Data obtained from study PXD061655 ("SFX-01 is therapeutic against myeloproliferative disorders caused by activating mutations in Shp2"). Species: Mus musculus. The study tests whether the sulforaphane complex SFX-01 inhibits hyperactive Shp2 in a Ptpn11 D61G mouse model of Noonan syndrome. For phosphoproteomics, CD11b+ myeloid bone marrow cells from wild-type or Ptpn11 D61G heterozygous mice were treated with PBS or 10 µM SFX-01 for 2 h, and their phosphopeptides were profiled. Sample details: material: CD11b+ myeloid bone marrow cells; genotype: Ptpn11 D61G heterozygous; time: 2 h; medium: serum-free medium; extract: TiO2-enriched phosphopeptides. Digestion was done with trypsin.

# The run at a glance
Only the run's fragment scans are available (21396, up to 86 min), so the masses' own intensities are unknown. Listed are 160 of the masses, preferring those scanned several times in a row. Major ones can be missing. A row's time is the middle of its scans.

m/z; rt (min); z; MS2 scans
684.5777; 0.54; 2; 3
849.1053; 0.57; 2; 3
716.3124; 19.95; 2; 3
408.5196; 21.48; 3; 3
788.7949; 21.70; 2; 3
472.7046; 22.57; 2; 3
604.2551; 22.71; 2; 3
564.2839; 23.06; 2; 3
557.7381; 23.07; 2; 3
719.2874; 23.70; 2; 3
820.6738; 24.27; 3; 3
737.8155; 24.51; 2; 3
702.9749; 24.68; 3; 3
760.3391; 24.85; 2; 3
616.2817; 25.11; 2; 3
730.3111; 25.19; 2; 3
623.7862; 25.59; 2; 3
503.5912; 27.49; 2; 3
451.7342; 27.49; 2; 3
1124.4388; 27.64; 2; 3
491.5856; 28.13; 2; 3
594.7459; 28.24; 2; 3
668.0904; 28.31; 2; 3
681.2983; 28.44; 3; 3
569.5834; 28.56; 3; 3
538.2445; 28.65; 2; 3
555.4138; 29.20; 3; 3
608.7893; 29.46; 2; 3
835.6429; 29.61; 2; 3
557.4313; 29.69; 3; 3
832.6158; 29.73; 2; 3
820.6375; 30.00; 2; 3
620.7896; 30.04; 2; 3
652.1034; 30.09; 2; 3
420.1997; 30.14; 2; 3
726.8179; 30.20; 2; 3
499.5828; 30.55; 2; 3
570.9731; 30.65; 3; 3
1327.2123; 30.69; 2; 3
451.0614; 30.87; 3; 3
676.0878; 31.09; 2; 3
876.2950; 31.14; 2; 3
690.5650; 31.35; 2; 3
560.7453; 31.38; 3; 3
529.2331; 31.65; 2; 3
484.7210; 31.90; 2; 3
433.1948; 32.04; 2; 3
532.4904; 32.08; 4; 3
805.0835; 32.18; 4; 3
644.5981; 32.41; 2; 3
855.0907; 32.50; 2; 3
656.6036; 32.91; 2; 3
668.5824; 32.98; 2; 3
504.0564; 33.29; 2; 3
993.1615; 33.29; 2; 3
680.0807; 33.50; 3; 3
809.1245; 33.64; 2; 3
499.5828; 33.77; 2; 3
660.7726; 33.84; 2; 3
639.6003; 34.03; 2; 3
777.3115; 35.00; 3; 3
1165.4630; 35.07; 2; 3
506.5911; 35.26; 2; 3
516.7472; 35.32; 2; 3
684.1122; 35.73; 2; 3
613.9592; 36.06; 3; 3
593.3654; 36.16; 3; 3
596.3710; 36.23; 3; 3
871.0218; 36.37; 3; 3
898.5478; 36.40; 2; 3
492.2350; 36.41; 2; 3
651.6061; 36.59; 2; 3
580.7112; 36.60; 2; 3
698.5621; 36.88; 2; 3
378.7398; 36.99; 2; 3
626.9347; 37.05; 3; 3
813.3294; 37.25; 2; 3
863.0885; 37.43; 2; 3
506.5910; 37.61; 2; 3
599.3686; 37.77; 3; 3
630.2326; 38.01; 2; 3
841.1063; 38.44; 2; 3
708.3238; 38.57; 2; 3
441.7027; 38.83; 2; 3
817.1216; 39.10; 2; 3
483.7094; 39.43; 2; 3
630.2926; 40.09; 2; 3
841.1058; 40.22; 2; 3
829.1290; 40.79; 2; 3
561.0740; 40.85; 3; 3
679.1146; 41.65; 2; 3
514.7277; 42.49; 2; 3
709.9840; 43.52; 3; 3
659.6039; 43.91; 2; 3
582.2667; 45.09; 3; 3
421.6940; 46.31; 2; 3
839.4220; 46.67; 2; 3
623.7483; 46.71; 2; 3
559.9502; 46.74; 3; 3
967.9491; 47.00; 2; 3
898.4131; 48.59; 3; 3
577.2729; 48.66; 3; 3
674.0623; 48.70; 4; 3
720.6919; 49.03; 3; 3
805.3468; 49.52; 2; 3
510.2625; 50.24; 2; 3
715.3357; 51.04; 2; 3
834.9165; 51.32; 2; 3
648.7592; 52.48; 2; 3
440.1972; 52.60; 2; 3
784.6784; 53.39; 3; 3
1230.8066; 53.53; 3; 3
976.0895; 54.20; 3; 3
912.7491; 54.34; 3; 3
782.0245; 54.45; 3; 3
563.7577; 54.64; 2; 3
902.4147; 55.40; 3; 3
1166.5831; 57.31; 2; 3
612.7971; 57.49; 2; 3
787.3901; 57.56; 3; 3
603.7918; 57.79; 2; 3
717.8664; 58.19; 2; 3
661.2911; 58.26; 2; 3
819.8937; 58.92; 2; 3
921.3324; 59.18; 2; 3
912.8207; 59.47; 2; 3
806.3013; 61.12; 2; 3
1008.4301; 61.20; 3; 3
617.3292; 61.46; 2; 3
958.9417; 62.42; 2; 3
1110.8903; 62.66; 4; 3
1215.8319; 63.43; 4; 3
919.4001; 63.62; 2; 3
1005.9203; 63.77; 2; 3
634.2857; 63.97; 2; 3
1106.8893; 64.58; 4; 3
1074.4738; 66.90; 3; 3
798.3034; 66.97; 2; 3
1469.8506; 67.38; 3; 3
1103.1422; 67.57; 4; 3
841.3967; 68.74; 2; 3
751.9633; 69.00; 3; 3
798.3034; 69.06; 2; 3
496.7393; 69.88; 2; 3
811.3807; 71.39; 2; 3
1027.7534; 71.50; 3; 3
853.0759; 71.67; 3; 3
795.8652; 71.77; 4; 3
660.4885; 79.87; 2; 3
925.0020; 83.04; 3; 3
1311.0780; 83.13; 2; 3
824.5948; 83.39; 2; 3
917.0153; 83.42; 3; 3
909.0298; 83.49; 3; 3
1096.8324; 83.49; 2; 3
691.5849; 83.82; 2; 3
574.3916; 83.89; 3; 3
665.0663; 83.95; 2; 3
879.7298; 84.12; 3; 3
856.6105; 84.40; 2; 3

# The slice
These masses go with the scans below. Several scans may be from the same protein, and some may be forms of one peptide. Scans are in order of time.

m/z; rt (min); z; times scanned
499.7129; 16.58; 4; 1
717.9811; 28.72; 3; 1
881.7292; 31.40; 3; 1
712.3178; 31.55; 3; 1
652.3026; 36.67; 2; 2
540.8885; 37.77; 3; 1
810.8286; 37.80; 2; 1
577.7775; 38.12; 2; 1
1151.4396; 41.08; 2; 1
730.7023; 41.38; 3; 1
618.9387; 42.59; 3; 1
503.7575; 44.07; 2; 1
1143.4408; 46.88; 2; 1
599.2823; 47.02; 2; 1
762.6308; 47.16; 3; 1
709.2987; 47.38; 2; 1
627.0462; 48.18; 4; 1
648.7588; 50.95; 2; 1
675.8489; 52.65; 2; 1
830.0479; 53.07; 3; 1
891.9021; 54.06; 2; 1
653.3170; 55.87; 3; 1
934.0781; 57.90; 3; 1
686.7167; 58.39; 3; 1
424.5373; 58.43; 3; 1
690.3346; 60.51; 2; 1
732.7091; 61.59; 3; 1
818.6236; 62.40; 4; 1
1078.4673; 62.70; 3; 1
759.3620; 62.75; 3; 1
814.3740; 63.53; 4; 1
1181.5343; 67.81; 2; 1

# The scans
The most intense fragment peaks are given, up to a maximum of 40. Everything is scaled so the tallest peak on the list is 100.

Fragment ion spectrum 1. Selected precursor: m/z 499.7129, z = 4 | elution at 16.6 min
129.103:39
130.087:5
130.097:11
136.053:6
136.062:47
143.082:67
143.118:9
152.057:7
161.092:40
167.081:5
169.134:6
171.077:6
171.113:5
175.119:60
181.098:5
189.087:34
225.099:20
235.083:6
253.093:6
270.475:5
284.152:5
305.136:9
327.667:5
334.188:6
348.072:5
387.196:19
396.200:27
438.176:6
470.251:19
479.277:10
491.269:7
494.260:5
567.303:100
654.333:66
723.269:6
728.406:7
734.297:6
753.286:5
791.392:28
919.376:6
Peaks accounted for:
161.092  a2
171.077  b2-H2O
175.119  y1
189.087  b2
225.099  internal HS
253.093  internal HD
284.152  y5 2+
327.667  y6 2+
334.188  internal PVH
387.196  y7-H2O 2+
396.200  y7 2+
438.176  internal ANHD
470.251  y4
494.260  y9 2+
567.303  y5
654.333  y6
791.392  y7
Peptide matches:
1) STANHDSES(+79.97)PVHSPSAHR (confidence 0.65)
2) STANHDS(+79.97)ESPVHSPSAHR (confidence 0.25)
These differ only in where the modification sits.
From: Lysosomal-trafficking regulator (Lyst, P97412)

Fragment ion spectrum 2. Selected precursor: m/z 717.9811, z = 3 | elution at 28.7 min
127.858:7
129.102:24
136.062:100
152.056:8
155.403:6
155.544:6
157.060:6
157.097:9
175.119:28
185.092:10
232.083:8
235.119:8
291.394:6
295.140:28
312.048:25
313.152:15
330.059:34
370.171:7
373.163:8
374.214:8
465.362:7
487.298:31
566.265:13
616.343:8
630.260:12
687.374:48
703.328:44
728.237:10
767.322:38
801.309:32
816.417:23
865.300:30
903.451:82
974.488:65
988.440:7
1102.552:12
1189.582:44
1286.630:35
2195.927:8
Peaks accounted for:
157.097  internal PS-CO
175.119  y1
185.092  internal PS
235.119  internal HP
295.140  internal PSQ-H2O
313.152  internal PSQ
373.163  b3-H3PO4
374.214  y3
487.298  y4
616.343  y5
630.260  b5-H3PO4
687.374  y6
728.237  b5
767.322  b6-H3PO4
816.417  y7
865.300  b6
903.451  y8
974.488  y9
1102.552  y10
1189.582  y11
1286.630  y12
Peptide matches:
1) RM(+15.99)S(+79.97)QEHPSQASEAELAQR as its M+1 isotope (confidence 0.99)
From: Lysosomal-trafficking regulator (Lyst, P97412)

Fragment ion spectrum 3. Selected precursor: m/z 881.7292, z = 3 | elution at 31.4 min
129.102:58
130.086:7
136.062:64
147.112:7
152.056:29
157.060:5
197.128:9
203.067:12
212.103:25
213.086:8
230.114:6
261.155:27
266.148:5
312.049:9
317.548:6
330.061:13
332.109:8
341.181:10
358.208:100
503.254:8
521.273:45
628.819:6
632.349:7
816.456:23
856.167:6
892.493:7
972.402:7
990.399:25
Peaks accounted for:
129.102  y1-H2O
130.086  y1-NH3
147.112  y1
197.128  internal PV
203.067  b2
212.103  internal NP
261.155  y2
332.109  b3
341.181  y3-NH3
358.208  y3
521.273  y4
816.456  y7
972.402  b9-H2O
990.399  b9
Peptide matches:
1) SDESSVDRNPSKENNS(+79.97)PVVYPNK as its M+1 isotope (confidence 0.65)
2) SDESSVDRNPS(+79.97)KENNSPVVYPNK as its M+1 isotope (confidence 0.10)
3) SDES(+79.97)SVDRNPSKENNSPVVYPNK as its M+1 isotope (confidence 0.10)
4) SDESS(+79.97)VDRNPSKENNSPVVYPNK as its M+1 isotope (confidence 0.10)
These differ only in where the modification sits.
From: Centromere protein C (Cenpc, P49452)

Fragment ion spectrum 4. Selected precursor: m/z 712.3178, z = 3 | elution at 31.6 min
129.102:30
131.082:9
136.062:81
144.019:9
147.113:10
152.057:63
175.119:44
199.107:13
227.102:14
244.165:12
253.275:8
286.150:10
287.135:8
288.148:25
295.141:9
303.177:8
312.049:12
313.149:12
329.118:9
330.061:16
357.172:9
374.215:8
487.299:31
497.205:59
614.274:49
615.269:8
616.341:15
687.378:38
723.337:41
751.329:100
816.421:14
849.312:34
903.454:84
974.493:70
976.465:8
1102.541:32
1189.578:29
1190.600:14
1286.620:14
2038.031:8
Peaks accounted for:
175.119  y1
286.150  y2-NH3
287.135  internal SQA
288.148  b2
295.141  internal PSQ-H2O
303.177  y2
313.149  internal PSQ
357.172  b3-H3PO4
374.215  y3
487.299  y4
614.274  b5-H3PO4
616.341  y5
687.378  y6
751.329  b6-H3PO4
816.421  y7
849.312  b6
903.454  y8
974.493  y9
1102.541  y10
1189.578  y11
1286.620  y12
Peptide matches:
1) RMS(+79.97)QEHPSQASEAELAQR (confidence 0.99)
From: Lysosomal-trafficking regulator (Lyst, P97412)

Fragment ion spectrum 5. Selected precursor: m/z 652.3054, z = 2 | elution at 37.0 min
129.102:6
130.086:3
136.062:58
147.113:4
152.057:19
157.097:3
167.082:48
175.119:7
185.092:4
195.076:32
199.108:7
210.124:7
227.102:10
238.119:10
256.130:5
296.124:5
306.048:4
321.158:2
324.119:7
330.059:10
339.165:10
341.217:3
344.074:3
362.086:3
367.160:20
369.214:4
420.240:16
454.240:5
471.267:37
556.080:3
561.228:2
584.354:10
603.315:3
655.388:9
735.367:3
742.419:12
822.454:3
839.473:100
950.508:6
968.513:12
Peaks accounted for:
157.097  internal PS-CO
167.082  internal PS-H2O
175.119  y1
185.092  internal PS
199.108  internal PE-CO
227.102  internal PE
238.119  b3-H3PO4
256.130  internal PSA
367.160  b4-H3PO4
369.214  internal PSAL
420.240  y8 2+
454.240  y4-NH3
471.267  y4
584.354  y5
603.315  p-H3PO4 2+
655.388  y6
735.367  b8-H3PO4
742.419  y7
822.454  y8-NH3
839.473  y8
950.508  y9-H2O
968.513  y9
Peptide matches:
1) AS(+79.97)PEPSALPAQR (confidence 0.99)
From: Membrane-associated phosphatidylinositol transfer protein 1 (Pitpnm1, O35954)

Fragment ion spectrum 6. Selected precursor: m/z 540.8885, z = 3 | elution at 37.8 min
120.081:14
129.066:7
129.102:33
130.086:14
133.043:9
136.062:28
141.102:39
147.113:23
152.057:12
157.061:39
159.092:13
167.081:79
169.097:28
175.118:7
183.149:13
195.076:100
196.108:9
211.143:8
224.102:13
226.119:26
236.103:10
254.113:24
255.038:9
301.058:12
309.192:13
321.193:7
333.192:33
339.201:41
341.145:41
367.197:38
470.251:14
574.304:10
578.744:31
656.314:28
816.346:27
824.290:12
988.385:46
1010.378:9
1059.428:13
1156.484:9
Peaks accounted for:
129.102  y1-H2O
130.086  y1-NH3
133.043  imm C(cam)
147.113  y1
157.061  b2-H3PO4
159.092  imm W
226.119  internal PAG
254.113  b3-H3PO4
255.038  b2
333.192  y2
339.201  internal IPAG
341.145  internal PAGD
367.197  b4-H3PO4
470.251  y3
578.744  y10 2+
656.314  y5
816.346  y6
988.385  y8
1059.428  y9
1156.484  y10
Peptide matches:
1) SS(+79.97)PIPAGDC(+57.02)GEHWK (confidence 0.80)
2) S(+79.97)SPIPAGDC(+57.02)GEHWK (confidence 0.20)
These differ only in where the modification sits.
From: Ninein (Nin, Q61043)

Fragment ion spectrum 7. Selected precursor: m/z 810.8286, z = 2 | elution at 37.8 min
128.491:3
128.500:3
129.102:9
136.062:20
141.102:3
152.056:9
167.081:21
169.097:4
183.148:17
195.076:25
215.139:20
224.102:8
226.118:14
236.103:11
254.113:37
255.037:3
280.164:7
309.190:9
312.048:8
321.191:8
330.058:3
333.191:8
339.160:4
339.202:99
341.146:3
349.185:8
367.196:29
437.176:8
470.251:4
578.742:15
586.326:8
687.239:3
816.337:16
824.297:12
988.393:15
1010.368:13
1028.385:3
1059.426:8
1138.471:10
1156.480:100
Peaks accounted for:
129.102  y1-H2O
141.102  internal PA-CO
169.097  internal PA
226.118  internal PAG
254.113  b3-H3PO4
255.037  b2
333.191  y2
339.202  internal IPAG
341.146  internal PAGD
367.196  b4-H3PO4
470.251  y3
578.742  y10 2+
816.337  y6
988.393  y8
1059.426  y9
1138.471  y10-H2O
1156.480  y10
Peptide matches:
1) SS(+79.97)PIPAGDC(+57.02)GEHWK (confidence 0.80)
2) S(+79.97)SPIPAGDC(+57.02)GEHWK (confidence 0.15)
These differ only in where the modification sits.
From: Ninein (Nin, Q61043)

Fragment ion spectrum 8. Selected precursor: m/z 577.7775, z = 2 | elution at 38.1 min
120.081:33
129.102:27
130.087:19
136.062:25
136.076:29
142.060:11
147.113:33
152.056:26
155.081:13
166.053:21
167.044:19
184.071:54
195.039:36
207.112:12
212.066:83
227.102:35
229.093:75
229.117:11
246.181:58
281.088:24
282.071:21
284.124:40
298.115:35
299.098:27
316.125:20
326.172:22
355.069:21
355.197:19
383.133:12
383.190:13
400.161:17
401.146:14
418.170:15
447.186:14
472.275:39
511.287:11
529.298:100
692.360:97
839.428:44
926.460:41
Peaks accounted for:
120.081  imm F
129.102  y1-H2O
130.087  y1-NH3
136.076  imm Y
147.113  y1
155.081  internal GP
212.066  b2-NH3
227.102  internal PE
229.093  b2
229.117  internal EV
246.181  y2
284.124  internal GPE
298.115  b3-H2O
299.098  b3-NH3
316.125  b3
326.172  internal PEV
383.190  internal GPEV
447.186  internal YGPE
472.275  y4
511.287  y5-H2O
529.298  y5
692.360  y6
839.428  y7
926.460  y8
Peptide matches:
1) NNSFYGPEVK (confidence 0.99)
From: Xanthine dehydrogenase/oxidase (Xdh, Q00519)

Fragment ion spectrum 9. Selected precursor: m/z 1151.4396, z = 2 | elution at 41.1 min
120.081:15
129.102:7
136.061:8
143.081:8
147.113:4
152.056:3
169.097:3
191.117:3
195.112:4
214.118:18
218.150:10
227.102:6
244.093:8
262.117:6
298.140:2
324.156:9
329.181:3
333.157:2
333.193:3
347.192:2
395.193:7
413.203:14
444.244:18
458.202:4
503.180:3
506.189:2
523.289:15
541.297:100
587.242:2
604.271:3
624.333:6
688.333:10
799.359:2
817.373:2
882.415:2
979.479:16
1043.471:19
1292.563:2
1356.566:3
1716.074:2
Peaks accounted for:
120.081  imm F
129.102  y1-H2O
143.081  b2
147.113  y1
195.112  internal PP
214.118  b3
218.150  y2
227.102  internal EP
244.093  internal NE
262.117  internal FN
298.140  internal PEA
324.156  internal PPE
329.181  y3-H2O
333.157  internal AFN
347.192  y3
395.193  internal PPEA
444.244  y4
458.202  b5-NH3
503.180  internal PEEM(+15.99)
506.189  internal FNED
523.289  y5-H2O
541.297  y5
587.242  b6-NH3
604.271  b6
624.333  y6-CH4SO
688.333  y6
799.359  y7-H2O
817.373  y7
882.415  y8-CH4SO
1043.471  y9
1356.566  y12-H3PO4
Peptide matches:
1) AAAFNEDEDS(+79.97)EPEEM(+15.99)PPEAK (confidence 0.99)
From: PEST proteolytic signal-containing nuclear protein (Pcnp, Q6P8I4)

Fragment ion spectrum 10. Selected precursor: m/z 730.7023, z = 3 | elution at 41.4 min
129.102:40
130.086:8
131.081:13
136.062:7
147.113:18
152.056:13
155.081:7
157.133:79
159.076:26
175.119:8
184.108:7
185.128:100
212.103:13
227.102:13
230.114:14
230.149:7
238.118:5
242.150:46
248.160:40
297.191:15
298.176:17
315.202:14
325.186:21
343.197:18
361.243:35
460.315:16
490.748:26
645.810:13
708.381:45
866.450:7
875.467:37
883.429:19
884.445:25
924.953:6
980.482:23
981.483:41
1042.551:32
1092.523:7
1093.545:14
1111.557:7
Peaks accounted for:
129.102  y1-H2O
130.086  y1-NH3
131.081  internal GT-CO
147.113  y1
155.081  internal PG
157.133  a2
159.076  internal GT
185.128  b2
212.103  internal AGT-H2O
227.102  internal PE
230.114  internal AGT
230.149  y2-H2O
242.150  b3
248.160  y2
315.202  a4
325.186  b4-H2O
343.197  b4
361.243  y3
460.315  y4
875.467  y17-H3PO4 2+
1042.551  y9
Peptide matches:
1) IAGTPGTGGRLS(+79.97)PENNQVLTK (confidence 0.80)
2) IAGTPGT(+79.97)GGRLSPENNQVLTK (confidence 0.10)
These differ only in where the modification sits.
From: Transcription initiation factor TFIID subunit 12 (Taf12, Q8VE65)

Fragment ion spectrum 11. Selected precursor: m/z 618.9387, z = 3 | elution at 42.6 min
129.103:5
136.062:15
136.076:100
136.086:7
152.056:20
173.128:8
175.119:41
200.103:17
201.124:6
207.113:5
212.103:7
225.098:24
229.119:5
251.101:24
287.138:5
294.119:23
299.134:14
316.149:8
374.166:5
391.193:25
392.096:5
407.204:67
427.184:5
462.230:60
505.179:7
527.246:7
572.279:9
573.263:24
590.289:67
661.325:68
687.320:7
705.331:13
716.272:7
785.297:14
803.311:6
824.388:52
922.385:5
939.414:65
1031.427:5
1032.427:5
Peaks accounted for:
136.076  imm Y
173.128  internal SL-CO
175.119  y1
200.103  internal AQ
201.124  internal SL
212.103  internal PN
225.098  b2
229.119  internal LD
287.138  y2-NH3
294.119  b3-H3PO4
299.134  internal PNS
316.149  internal SLD
374.166  y3-NH3
391.193  y3
392.096  b3
407.204  b4-H3PO4
462.230  y4
505.179  b4
527.246  internal PNSLD
572.279  y5-H2O
573.263  y5-NH3
590.289  y5
661.325  y6
705.331  b7-H3PO4
716.272  b6
785.297  b7-H2O
803.311  b7
824.388  y7
922.385  y8-NH3
939.414  y8
1031.427  b9
1032.427  b9 isotope
Peptide matches:
1) SHS(+79.97)LPNSLDYAQASER (confidence 0.98)
From: Regulator of microtubule dynamics protein 3 (Rmdn3, Q3UJU9)

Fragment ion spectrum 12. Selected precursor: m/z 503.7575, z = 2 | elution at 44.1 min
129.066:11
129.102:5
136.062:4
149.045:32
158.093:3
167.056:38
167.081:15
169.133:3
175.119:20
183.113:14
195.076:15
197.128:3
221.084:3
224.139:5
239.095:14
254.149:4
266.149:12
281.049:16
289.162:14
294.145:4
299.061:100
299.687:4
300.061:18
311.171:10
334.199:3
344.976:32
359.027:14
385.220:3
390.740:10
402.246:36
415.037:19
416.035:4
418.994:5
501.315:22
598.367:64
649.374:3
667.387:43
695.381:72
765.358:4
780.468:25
Peaks accounted for:
129.066  b2
158.093  y1-NH3
175.119  y1
224.139  b3-H2O
289.162  y2
299.687  y5 2+
311.171  b4-H3PO4
334.199  y6-H3PO4 2+
385.220  y3-NH3
390.740  y7-H3PO4 2+
402.246  y3
501.315  y4
598.367  y5
667.387  y6-H3PO4
765.358  y6
780.468  y7-H3PO4
Peptide matches:
1) GAIS(+79.97)PVLNR (confidence 0.99)
From: PDZ domain-containing protein 8 (Pdzd8, B9EJ80)

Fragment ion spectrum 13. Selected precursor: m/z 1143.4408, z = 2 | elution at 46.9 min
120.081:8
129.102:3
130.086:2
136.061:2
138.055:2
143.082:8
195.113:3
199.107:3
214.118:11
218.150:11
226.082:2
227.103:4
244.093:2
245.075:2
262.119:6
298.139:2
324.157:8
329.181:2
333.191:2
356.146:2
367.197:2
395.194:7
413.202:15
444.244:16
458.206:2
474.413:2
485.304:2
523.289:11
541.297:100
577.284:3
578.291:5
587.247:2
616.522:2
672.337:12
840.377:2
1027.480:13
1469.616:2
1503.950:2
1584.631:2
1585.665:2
Compared with scan 9, the neutral mass is about 16.00 Da lighter. Shared peaks include that scan's b2, b3, y2, y4 and y5. Shifted by that mass: that scan's y6 to 672.337, y9 to 1027.480.
Peaks accounted for:
120.081  imm F
129.102  y1-H2O
130.086  y1-NH3
143.082  b2
195.113  internal PP
199.107  internal EP-CO
214.118  b3
218.150  y2
226.082  internal NE-H2O
227.103  internal EP
244.093  internal NE
245.075  internal ED
262.119  internal FN
298.139  internal PEA
324.157  internal PPE
329.181  y3-H2O
356.146  internal EPE
395.194  internal PPEA
444.244  y4
458.206  b5-NH3
523.289  y5-H2O
541.297  y5
587.247  b6-NH3
672.337  y6
1027.480  y9
1469.616  y13-H3PO4
1584.631  y14-H3PO4
Peptide matches:
1) AAAFNEDEDS(+79.97)EPEEMPPEAK (confidence 0.90)
From: PEST proteolytic signal-containing nuclear protein (Pcnp, Q6P8I4)

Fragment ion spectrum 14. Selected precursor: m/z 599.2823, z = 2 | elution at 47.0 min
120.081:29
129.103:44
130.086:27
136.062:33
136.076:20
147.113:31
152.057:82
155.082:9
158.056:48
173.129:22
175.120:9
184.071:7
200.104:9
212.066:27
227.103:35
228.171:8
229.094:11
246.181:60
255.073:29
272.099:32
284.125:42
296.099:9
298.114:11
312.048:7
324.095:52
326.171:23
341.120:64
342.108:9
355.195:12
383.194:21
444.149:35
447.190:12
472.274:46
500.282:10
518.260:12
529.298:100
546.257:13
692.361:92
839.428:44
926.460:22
Compared with scan 8, the neutral mass is about 43.01 Da heavier. The peaks in common include that scan's y1, y2, y4, y5, y6, y7 and y8. Shifted by that mass: that scan's b2 to 272.099.
Peaks accounted for:
120.081  imm F
129.103  y1-H2O
130.086  y1-NH3
136.076  imm Y
147.113  y1
155.082  internal GP
158.056  b1
227.103  internal PE
228.171  y2-H2O
246.181  y2
255.073  b2-NH3
272.099  b2
284.125  internal GPE
326.171  internal PEV
341.120  b3-H2O
342.108  b3-NH3
383.194  internal GPEV
447.190  internal YGPE
472.274  y4
529.298  y5
692.361  y6
839.428  y7
926.460  y8
Peptide matches:
1) (+43.01)-NNSFYGPEVK (confidence 0.90)
From: Xanthine dehydrogenase/oxidase (Xdh, Q00519)

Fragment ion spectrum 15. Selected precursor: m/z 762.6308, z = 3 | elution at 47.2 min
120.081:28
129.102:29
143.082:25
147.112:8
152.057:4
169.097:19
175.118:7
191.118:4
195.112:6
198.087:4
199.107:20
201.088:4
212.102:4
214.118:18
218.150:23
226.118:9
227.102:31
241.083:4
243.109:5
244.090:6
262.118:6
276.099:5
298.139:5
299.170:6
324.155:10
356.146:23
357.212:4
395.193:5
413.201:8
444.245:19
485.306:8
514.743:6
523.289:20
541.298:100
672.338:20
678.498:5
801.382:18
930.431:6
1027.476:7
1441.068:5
Same neutral mass as scan 13, at another charge and at about the same time. Recurring here: scan 13's b2, b3, y2, y4, y5, y6 and y9.
Peaks accounted for:
120.081  imm F
129.102  y1-H2O
143.082  b2
147.112  y1
195.112  internal PP
199.107  internal EP-CO
201.088  internal EA
214.118  b3
218.150  y2
227.102  internal EP
244.090  internal NE
262.118  internal FN
298.139  internal PEA
324.155  internal PPE
356.146  internal EPE
395.193  internal PPEA
444.245  y4
523.289  y5-H2O
541.298  y5
672.338  y6
801.382  y7
930.431  y8
1027.476  y9
Peptide matches:
1) AAAFNEDEDS(+79.97)EPEEMPPEAK (confidence 0.99)
From: PEST proteolytic signal-containing nuclear protein (Pcnp, Q6P8I4)

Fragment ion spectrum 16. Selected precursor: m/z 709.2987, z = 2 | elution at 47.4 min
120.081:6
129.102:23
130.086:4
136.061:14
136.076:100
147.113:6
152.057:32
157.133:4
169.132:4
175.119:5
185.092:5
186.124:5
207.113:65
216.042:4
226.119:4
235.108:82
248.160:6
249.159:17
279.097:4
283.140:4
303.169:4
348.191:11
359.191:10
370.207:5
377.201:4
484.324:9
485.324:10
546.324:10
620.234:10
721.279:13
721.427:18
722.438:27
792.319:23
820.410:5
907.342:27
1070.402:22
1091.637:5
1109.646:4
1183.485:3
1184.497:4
Peaks accounted for:
129.102  y1-H2O
130.086  y1-NH3
136.076  imm Y
147.113  y1
207.113  a2
216.042  imm Y(ph)
235.108  b2
248.160  y2
279.097  internal YD
348.191  b3
359.191  y3-H2O
377.201  y3
620.234  y4
721.279  y5
792.319  y6
907.342  y7
1070.402  y8
1183.485  y9
1184.497  y9 isotope
Peptide matches:
1) YALYDATY(+79.97)ETK (confidence 0.99)
From: Cofilin-1 (Cfl1, P18760) (or a close relative)

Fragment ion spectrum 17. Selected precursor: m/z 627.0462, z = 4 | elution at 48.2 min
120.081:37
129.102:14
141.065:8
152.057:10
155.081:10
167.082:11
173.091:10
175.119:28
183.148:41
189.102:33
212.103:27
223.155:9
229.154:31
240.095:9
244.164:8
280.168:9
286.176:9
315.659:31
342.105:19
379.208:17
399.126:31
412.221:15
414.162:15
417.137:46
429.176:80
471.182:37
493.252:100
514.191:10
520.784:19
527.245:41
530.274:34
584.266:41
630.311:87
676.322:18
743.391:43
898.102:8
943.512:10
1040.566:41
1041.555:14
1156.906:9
Peaks accounted for:
120.081  imm F
175.119  y1
240.095  b2-H2O
315.659  y5 2+
379.208  y3
493.252  y4
520.784  y9 2+
630.311  y5
743.391  y6
943.512  y8
1040.566  y9
Peptide matches:
1) QES(+79.97)FEAEKDHIAPSLLHNGFR (confidence 0.90)
From: Zinc finger protein 592 (Znf592, Q8BHZ4)

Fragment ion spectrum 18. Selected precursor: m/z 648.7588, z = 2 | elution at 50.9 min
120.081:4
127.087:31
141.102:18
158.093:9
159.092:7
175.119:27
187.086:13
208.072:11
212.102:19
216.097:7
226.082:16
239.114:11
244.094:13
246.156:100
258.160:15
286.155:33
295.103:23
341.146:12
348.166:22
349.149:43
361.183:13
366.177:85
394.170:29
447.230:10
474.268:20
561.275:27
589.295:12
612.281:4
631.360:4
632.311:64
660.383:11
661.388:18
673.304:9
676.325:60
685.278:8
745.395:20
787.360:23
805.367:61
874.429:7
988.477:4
Peaks accounted for:
158.093  y1-NH3
175.119  y1
208.072  b2-H2O
226.082  b2
246.156  y2
295.103  b3-H3PO4
361.183  y3
394.170  b4-H3PO4
474.268  y4
589.295  y5
676.325  y6
787.360  y7-H2O
805.367  y7
Peptide matches:
1) (-17.03)-QNS(+79.97)VESDLDAR (confidence 0.99)
From: Bromodomain PHD finger transcription factor (Bptf, A2A654)

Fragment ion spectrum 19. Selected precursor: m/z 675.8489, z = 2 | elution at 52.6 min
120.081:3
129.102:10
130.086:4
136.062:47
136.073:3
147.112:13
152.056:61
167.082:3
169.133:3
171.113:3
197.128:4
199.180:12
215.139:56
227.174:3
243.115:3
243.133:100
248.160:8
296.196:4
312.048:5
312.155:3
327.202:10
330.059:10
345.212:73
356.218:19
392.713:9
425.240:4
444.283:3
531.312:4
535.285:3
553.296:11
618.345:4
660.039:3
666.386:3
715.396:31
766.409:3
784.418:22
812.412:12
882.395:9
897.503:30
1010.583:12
Peaks accounted for:
129.102  y1-H2O
130.086  y1-NH3
147.112  y1
169.133  internal VP-CO
197.128  internal VP
199.180  internal II-CO
215.139  a2
227.174  internal II
243.133  b2
248.160  y2
327.202  y3-H2O
345.212  y3
356.218  b3
392.713  y8-H3PO4 2+
444.283  y4
531.312  y5
618.345  y6
715.396  y7
784.418  y8-H3PO4
882.395  y8
897.503  y9-H3PO4
1010.583  y10-H3PO4
Peptide matches:
1) LEIIS(+79.97)PSSVPTK (confidence 0.99)
From: Centromere protein C (Cenpc, P49452)

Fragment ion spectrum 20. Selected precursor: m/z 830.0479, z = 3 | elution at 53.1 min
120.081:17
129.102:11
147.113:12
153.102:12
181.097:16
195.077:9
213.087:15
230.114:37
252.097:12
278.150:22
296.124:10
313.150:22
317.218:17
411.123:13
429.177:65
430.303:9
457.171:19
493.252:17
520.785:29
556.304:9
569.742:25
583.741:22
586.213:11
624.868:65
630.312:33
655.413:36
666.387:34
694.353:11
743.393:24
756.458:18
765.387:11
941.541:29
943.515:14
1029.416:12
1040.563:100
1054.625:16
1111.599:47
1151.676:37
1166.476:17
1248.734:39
Against scan 17, this peptide measures about 17.03 Da lighter. Shared peaks include that scan's y4, y5, y6, y8, y9 and y9 2+.
Peaks accounted for:
120.081  imm F
213.087  a2
457.171  b4-H3PO4
493.252  y4
520.785  y9 2+
556.304  y10 2+
583.741  b10-H3PO4 2+
586.213  b5-H3PO4
630.312  y5
694.353  y18 3+
743.393  y6
943.515  y8
1029.416  b9-H3PO4
1040.563  y9
1111.599  y10
1166.476  b10-H3PO4
Peptide matches:
1) (-17.03)-QES(+79.97)FEAEKDHIAPSLLHNGFR (confidence 0.99)
From: Zinc finger protein 592 (Znf592, Q8BHZ4)

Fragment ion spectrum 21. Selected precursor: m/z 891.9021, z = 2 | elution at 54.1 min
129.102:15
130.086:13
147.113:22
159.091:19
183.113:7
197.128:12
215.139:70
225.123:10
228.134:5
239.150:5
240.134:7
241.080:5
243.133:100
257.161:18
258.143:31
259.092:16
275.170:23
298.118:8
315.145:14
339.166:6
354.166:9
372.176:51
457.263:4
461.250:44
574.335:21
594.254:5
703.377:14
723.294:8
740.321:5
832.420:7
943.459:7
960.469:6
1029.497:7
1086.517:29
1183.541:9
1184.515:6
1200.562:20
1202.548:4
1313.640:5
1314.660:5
Peaks accounted for:
129.102  y1-H2O
130.086  y1-NH3
147.113  y1
159.091  imm W
215.139  a2
225.123  b2-H2O
228.134  internal LN
241.080  internal EE-H2O
243.133  b2
257.161  y2-H2O
258.143  y2-NH3
259.092  internal EE
275.170  y2
315.145  internal WQ
354.166  b3-H2O
372.176  b3
461.250  y3
574.335  y4
703.377  y5
832.420  y6
943.459  y7-NH3
960.469  y7
1029.497  y8-H3PO4
1086.517  y9-H3PO4
1200.562  y10-H3PO4
1313.640  y11-H3PO4
Peptide matches:
1) LEELNGS(+79.97)QEELWQK (confidence 0.99)
From: Ninein (Nin, Q61043)

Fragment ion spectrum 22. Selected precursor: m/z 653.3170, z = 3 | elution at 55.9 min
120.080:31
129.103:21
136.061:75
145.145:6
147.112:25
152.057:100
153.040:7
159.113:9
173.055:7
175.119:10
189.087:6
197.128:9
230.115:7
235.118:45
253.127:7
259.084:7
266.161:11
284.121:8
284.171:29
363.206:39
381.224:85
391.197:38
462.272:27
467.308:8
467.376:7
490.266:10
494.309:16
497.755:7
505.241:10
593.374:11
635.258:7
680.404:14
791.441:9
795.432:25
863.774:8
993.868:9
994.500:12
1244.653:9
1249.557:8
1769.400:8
Peaks accounted for:
120.080  imm F
129.103  y1-H2O
147.112  y1
197.128  a2
266.161  y2-H2O
284.171  y2
381.224  y3
391.197  b4-H3PO4
490.266  b5-H3PO4
494.309  y4
497.755  b9-H3PO4 2+
505.241  internal KFND
593.374  y5
680.404  y6
795.432  y7
994.500  b9-H3PO4
Peptide matches:
1) (-17.03)-QIS(+79.97)PVKFNDADSVLPHK (confidence 0.99)
From: Tyrosyl-DNA phosphodiesterase 1 (Tdp1, Q8BJ37)

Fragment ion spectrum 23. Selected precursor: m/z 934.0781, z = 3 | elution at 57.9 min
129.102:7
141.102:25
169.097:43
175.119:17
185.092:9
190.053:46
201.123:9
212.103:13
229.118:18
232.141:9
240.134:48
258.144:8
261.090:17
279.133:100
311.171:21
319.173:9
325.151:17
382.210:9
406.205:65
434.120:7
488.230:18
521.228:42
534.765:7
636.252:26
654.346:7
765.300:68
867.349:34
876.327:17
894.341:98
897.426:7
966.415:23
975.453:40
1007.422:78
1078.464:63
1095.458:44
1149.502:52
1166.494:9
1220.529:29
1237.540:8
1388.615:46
Peaks accounted for:
141.102  internal PA-CO
169.097  internal PA
175.119  y1
185.092  internal SP
201.123  internal LD-CO
229.118  internal LD
232.141  y2
240.134  internal PAA
311.171  internal PAAA
319.173  y3
382.210  internal PAAAA
406.205  y4
521.228  y5
534.765  b10-H3PO4 2+
636.252  y6
654.346  b6-H3PO4
765.300  y7
867.349  b7
876.327  y8-H2O
894.341  y8
966.415  b8
1007.422  y9
1078.464  y10
1095.458  b9
1149.502  y11
1166.494  b10
1220.529  y12
1237.540  b11
1388.615  y14
Peptide matches:
1) KDS(+79.97)LDLDVEAASSPAAAALEEDDSSGR as its M+1 isotope (confidence 0.99)
From: Regulator of microtubule dynamics protein 3 (Rmdn3, Q3UJU9)

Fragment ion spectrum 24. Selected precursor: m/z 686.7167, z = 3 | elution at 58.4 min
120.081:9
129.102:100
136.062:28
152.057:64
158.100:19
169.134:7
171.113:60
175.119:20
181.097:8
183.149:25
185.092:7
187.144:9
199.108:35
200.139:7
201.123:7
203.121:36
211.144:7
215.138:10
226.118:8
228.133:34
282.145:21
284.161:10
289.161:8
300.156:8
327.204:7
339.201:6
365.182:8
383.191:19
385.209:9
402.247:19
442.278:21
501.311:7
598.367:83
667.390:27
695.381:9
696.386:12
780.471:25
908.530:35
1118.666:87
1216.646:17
Compared with scan 12, this peptide measures about 1051.63 Da heavier. The peaks in common include that scan's y1, y2, y3, y4 and y5.
Peaks accounted for:
171.113  a2
175.119  y1
181.097  b2-H2O
183.149  internal PL-CO
187.144  internal TL-CO
199.108  b2
200.139  internal LN-CO
201.123  internal LS
211.144  internal PL
215.138  internal TL
228.133  internal LN
282.145  b3-H2O
289.161  y2
300.156  b3
327.204  internal VLN
339.201  internal PLGA
383.191  y6 2+
402.247  y3
501.311  y4
598.367  y5
667.390  y6-H3PO4
696.386  b7-H2O
780.471  y7-H3PO4
908.530  y9-H3PO4
1118.666  y11-H3PO4
1216.646  y11
Peptide matches:
1) TPTTLSIKPLGAIS(+79.97)PVLNR (confidence 0.99)
From: PDZ domain-containing protein 8 (Pdzd8, B9EJ80)

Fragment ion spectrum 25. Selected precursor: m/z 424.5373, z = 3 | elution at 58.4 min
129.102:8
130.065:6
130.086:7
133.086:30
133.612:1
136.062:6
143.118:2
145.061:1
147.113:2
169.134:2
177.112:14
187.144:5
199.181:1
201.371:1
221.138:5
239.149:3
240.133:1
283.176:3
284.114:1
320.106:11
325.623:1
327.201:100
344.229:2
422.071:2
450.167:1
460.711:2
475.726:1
Peaks accounted for: nothing assigned
Peptide matches: unidentified

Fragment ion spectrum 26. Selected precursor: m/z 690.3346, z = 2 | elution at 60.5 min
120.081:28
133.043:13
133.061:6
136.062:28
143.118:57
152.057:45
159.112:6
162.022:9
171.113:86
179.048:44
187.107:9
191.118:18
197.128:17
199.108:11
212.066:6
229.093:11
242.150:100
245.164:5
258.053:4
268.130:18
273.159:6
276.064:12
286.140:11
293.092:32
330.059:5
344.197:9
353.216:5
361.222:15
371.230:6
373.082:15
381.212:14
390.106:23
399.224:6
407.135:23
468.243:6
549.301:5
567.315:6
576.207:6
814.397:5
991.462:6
Peaks accounted for:
120.081  imm F
133.043  imm C(cam)
143.118  a2
159.112  internal SV-CO
171.113  b2
179.048  y1
187.107  internal SV
199.108  internal PT
229.093  internal NN
242.150  b3
268.130  internal PTS-H2O
276.064  y2-NH3
286.140  internal PTS
293.092  y2
390.106  y3-NH3
399.224  internal PTSI
407.135  y3
576.207  y5-NH3
Peptide matches:
1) GIAFPTSISVNNC(+57.02) (confidence 0.99)
From: Proliferation-associated protein 2G4 (Pa2g4, P50580)

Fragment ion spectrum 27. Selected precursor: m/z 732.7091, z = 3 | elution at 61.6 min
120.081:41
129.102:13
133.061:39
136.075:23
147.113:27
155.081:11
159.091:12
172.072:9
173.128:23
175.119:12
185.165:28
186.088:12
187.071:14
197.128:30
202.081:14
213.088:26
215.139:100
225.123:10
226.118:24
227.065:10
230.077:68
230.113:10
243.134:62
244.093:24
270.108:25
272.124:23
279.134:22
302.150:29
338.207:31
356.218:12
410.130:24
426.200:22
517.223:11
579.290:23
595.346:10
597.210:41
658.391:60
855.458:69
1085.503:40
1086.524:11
Peaks accounted for:
120.081  imm F
129.102  y1-H2O
136.075  imm Y
147.113  y1
186.088  internal GQ
197.128  y3 2+
213.088  internal DP
215.139  a2
225.123  b2-H2O
230.113  internal QT
243.134  b2
272.124  internal VGD
338.207  b3-H2O
356.218  b3
595.346  y5
855.458  y7
Peptide matches:
1) EILVGDVGQTVDDPYTTFVK (confidence 0.90)
From: Cofilin-1 (Cfl1, P18760)

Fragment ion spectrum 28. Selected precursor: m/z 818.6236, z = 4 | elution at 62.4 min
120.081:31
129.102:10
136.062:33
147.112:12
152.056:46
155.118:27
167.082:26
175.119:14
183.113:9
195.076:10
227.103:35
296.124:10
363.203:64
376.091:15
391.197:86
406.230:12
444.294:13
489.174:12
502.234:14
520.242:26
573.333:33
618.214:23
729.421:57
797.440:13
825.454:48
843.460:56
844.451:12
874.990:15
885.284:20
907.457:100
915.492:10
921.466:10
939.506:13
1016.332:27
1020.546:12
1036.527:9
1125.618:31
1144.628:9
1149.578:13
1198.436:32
Peaks accounted for:
175.119  y1
444.294  y4
489.174  internal NNEM
573.333  y5
729.421  y7
825.454  y16 2+
844.451  y8
874.990  y17 2+
885.284  b7
915.492  y9
939.506  y18 2+
1016.332  b8
1125.618  y11
1144.628  y22-H3PO4 2+
1198.436  b10-H3PO4
Peptide matches:
1) RGS(+79.97)M(+15.99)NNEMLS(+79.97)PEVGPVRDPLADGVEVLGR as its M+1 isotope (confidence 0.80)
2) RGS(+79.97)MNNEM(+15.99)LS(+79.97)PEVGPVRDPLADGVEVLGR as its M+1 isotope (confidence 0.10)
These differ only in where the modification sits.
From: Membrane-associated phosphatidylinositol transfer protein 1 (Pitpnm1, O35954)

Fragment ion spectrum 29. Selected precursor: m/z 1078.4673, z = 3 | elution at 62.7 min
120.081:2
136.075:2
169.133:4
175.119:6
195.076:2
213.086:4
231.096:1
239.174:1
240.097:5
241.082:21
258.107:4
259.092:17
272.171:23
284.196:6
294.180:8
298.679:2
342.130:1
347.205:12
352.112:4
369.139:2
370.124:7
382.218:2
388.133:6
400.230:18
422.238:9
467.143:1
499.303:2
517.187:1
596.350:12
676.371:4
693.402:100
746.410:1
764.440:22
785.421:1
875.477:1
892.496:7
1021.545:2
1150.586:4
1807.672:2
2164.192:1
Peaks accounted for: nothing assigned
Peptide matches: unidentified

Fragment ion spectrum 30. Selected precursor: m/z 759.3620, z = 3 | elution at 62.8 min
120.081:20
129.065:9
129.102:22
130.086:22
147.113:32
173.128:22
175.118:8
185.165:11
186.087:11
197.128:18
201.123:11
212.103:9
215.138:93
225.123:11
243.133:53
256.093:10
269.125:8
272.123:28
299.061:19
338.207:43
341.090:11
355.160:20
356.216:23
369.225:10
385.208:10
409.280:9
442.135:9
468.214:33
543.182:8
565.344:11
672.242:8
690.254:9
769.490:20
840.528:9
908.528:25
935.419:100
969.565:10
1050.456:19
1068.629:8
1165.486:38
Relative to scan 27, this peptide measures about 79.96 Da heavier. The peaks in common include that scan's b2, b3, y1 and y3 2+. Moved by the same mass: that scan's y7 to 935.419.
Peaks accounted for:
120.081  imm F
129.102  y1-H2O
130.086  y1-NH3
147.113  y1
173.128  internal TV-CO
186.087  internal GQ
197.128  y3 2+
201.123  internal TV
215.138  a2
225.123  b2-H2O
243.133  b2
272.123  internal VGD
338.207  b3-H2O
341.090  internal PY(+79.97)
356.216  b3
385.208  internal LVGD
442.135  internal PY(+79.97)T
468.214  y7 2+
543.182  internal PY(+79.97)TT
690.254  internal PY(+79.97)TTF
935.419  y7
1050.456  y8
1165.486  y9
Peptide matches:
1) EILVGDVGQTVDDPY(+79.97)TTFVK (confidence 0.90)
From: Cofilin-1 (Cfl1, P18760)

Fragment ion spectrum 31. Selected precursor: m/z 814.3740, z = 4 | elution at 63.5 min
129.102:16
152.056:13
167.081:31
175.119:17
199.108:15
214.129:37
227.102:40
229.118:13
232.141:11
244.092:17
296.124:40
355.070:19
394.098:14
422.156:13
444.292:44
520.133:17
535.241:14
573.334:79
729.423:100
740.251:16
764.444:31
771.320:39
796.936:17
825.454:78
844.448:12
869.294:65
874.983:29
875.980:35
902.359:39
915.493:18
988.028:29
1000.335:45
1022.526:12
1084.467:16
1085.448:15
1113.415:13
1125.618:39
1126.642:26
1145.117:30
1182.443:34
Peaks accounted for:
175.119  y1
199.108  internal PE-CO
214.129  b2
227.102  internal PE
229.118  internal EV
232.141  y2
244.092  internal NE
394.098  internal S(+79.97)PE
444.292  y4
573.334  y5
729.423  y7
740.251  b6
771.320  b7-H3PO4
796.936  y15 2+
825.454  y16 2+
844.448  y8
869.294  b7
874.983  y17 2+
902.359  b8-H3PO4
915.493  y9
988.028  y19 2+
1000.335  b8
1113.415  b9
1125.618  y11
1182.443  b10-H3PO4
Peptide matches:
1) RGS(+79.97)MNNEMLS(+79.97)PEVGPVRDPLADGVEVLGR (confidence 0.99)
From: Membrane-associated phosphatidylinositol transfer protein 1 (Pitpnm1, O35954)

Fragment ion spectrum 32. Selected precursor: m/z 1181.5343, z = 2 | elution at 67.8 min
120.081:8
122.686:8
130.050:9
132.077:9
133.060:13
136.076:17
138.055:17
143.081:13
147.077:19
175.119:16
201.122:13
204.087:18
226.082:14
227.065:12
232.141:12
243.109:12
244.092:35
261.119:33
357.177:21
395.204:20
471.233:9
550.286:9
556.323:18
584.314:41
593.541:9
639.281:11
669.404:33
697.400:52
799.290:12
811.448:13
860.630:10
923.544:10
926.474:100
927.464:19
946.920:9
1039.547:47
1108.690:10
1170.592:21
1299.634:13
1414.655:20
Peaks accounted for: nothing assigned
Peptide matches: no confident match

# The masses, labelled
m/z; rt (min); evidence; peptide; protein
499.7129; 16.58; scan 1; STANHDSES(+79.97)PVHSPSAHR (site uncertain); Lyst
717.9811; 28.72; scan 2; RM(+15.99)S(+79.97)QEHPSQASEAELAQR as its M+1 isotope; Lyst
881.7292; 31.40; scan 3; SDESSVDRNPSKENNS(+79.97)PVVYPNK as its M+1 isotope (site uncertain); Cenpc
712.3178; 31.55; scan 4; RMS(+79.97)QEHPSQASEAELAQR; Lyst
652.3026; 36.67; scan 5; AS(+79.97)PEPSALPAQR; Pitpnm1
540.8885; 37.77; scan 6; SS(+79.97)PIPAGDC(+57.02)GEHWK (site uncertain); Nin
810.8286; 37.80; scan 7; SS(+79.97)PIPAGDC(+57.02)GEHWK (site uncertain); Nin
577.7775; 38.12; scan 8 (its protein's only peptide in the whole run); NNSFYGPEVK; Xdh (rests on one peptide)
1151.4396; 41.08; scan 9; AAAFNEDEDS(+79.97)EPEEM(+15.99)PPEAK; Pcnp
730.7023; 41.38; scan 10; IAGTPGTGGRLS(+79.97)PENNQVLTK (site uncertain); Taf12
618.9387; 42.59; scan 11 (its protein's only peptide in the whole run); SHS(+79.97)LPNSLDYAQASER; Rmdn3 (rests on one peptide)
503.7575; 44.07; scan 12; GAIS(+79.97)PVLNR; Pdzd8
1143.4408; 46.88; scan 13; AAAFNEDEDS(+79.97)EPEEMPPEAK; Pcnp
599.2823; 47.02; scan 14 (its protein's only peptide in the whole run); (+43.01)-NNSFYGPEVK; Xdh (rests on one peptide)
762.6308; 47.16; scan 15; AAAFNEDEDS(+79.97)EPEEMPPEAK; Pcnp
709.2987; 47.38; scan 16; YALYDATY(+79.97)ETK; Cfl1 (or a close relative)
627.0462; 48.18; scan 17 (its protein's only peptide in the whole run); QES(+79.97)FEAEKDHIAPSLLHNGFR; Znf592 (rests on one peptide)
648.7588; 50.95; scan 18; (-17.03)-QNS(+79.97)VESDLDAR; Bptf
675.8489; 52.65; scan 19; LEIIS(+79.97)PSSVPTK; Cenpc
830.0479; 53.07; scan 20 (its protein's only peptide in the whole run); (-17.03)-QES(+79.97)FEAEKDHIAPSLLHNGFR; Znf592 (rests on one peptide)
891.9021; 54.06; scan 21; LEELNGS(+79.97)QEELWQK; Nin
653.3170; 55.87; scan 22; (-17.03)-QIS(+79.97)PVKFNDADSVLPHK; Tdp1
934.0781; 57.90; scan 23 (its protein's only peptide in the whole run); KDS(+79.97)LDLDVEAASSPAAAALEEDDSSGR as its M+1 isotope; Rmdn3 (rests on one peptide)
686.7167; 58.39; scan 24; TPTTLSIKPLGAIS(+79.97)PVLNR; Pdzd8
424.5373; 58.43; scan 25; unknown; -
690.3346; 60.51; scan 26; GIAFPTSISVNNC(+57.02); Pa2g4
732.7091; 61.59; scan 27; EILVGDVGQTVDDPYTTFVK; Cfl1
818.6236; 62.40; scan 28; RGS(+79.97)M(+15.99)NNEMLS(+79.97)PEVGPVRDPLADGVEVLGR as its M+1 isotope (site uncertain); Pitpnm1
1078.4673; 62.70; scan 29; unknown; -
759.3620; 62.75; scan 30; EILVGDVGQTVDDPY(+79.97)TTFVK; Cfl1
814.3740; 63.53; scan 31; RGS(+79.97)MNNEMLS(+79.97)PEVGPVRDPLADGVEVLGR; Pitpnm1
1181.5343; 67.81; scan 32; unknown; -

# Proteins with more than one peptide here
- Scans 1, 2 and 4: 2 peptides of Lysosomal-trafficking regulator (Lyst, P97412). These scans cover residues 2552-2569 and 2612-2629 of its 3788 residues.
- Scans 3 and 19: 2 peptides of Centromere protein C (Cenpc, P49452). These scans cover residues 502-524 and 733-744 of its 906 residues.
- Scans 5, 28 and 31: 2 peptides of Membrane-associated phosphatidylinositol transfer protein 1 (Pitpnm1, O35954). These scans cover residues 591-631 of its 1243 residues.
- Scans 6, 7 and 21: 2 peptides of Ninein (Nin, Q61043). These scans cover residues 135-148 and 1534-1547 of its 2113 residues.
- Scans 11 and 23: 2 peptides of Regulator of microtubule dynamics protein 3 (Rmdn3, Q3UJU9). These scans cover residues 44-59 and 210-236 of its 470 residues.
- Scans 12 and 24: 2 peptides of PDZ domain-containing protein 8 (Pdzd8, B9EJ80). These scans cover residues 519-537 of its 1147 residues.
- Scans 16, 27 and 30: 2 peptides of Cofilin-1 (Cfl1, P18760). These scans cover residues 54-73 and 82-92 of its 166 residues. 1 of the peptides could also come from a close relative.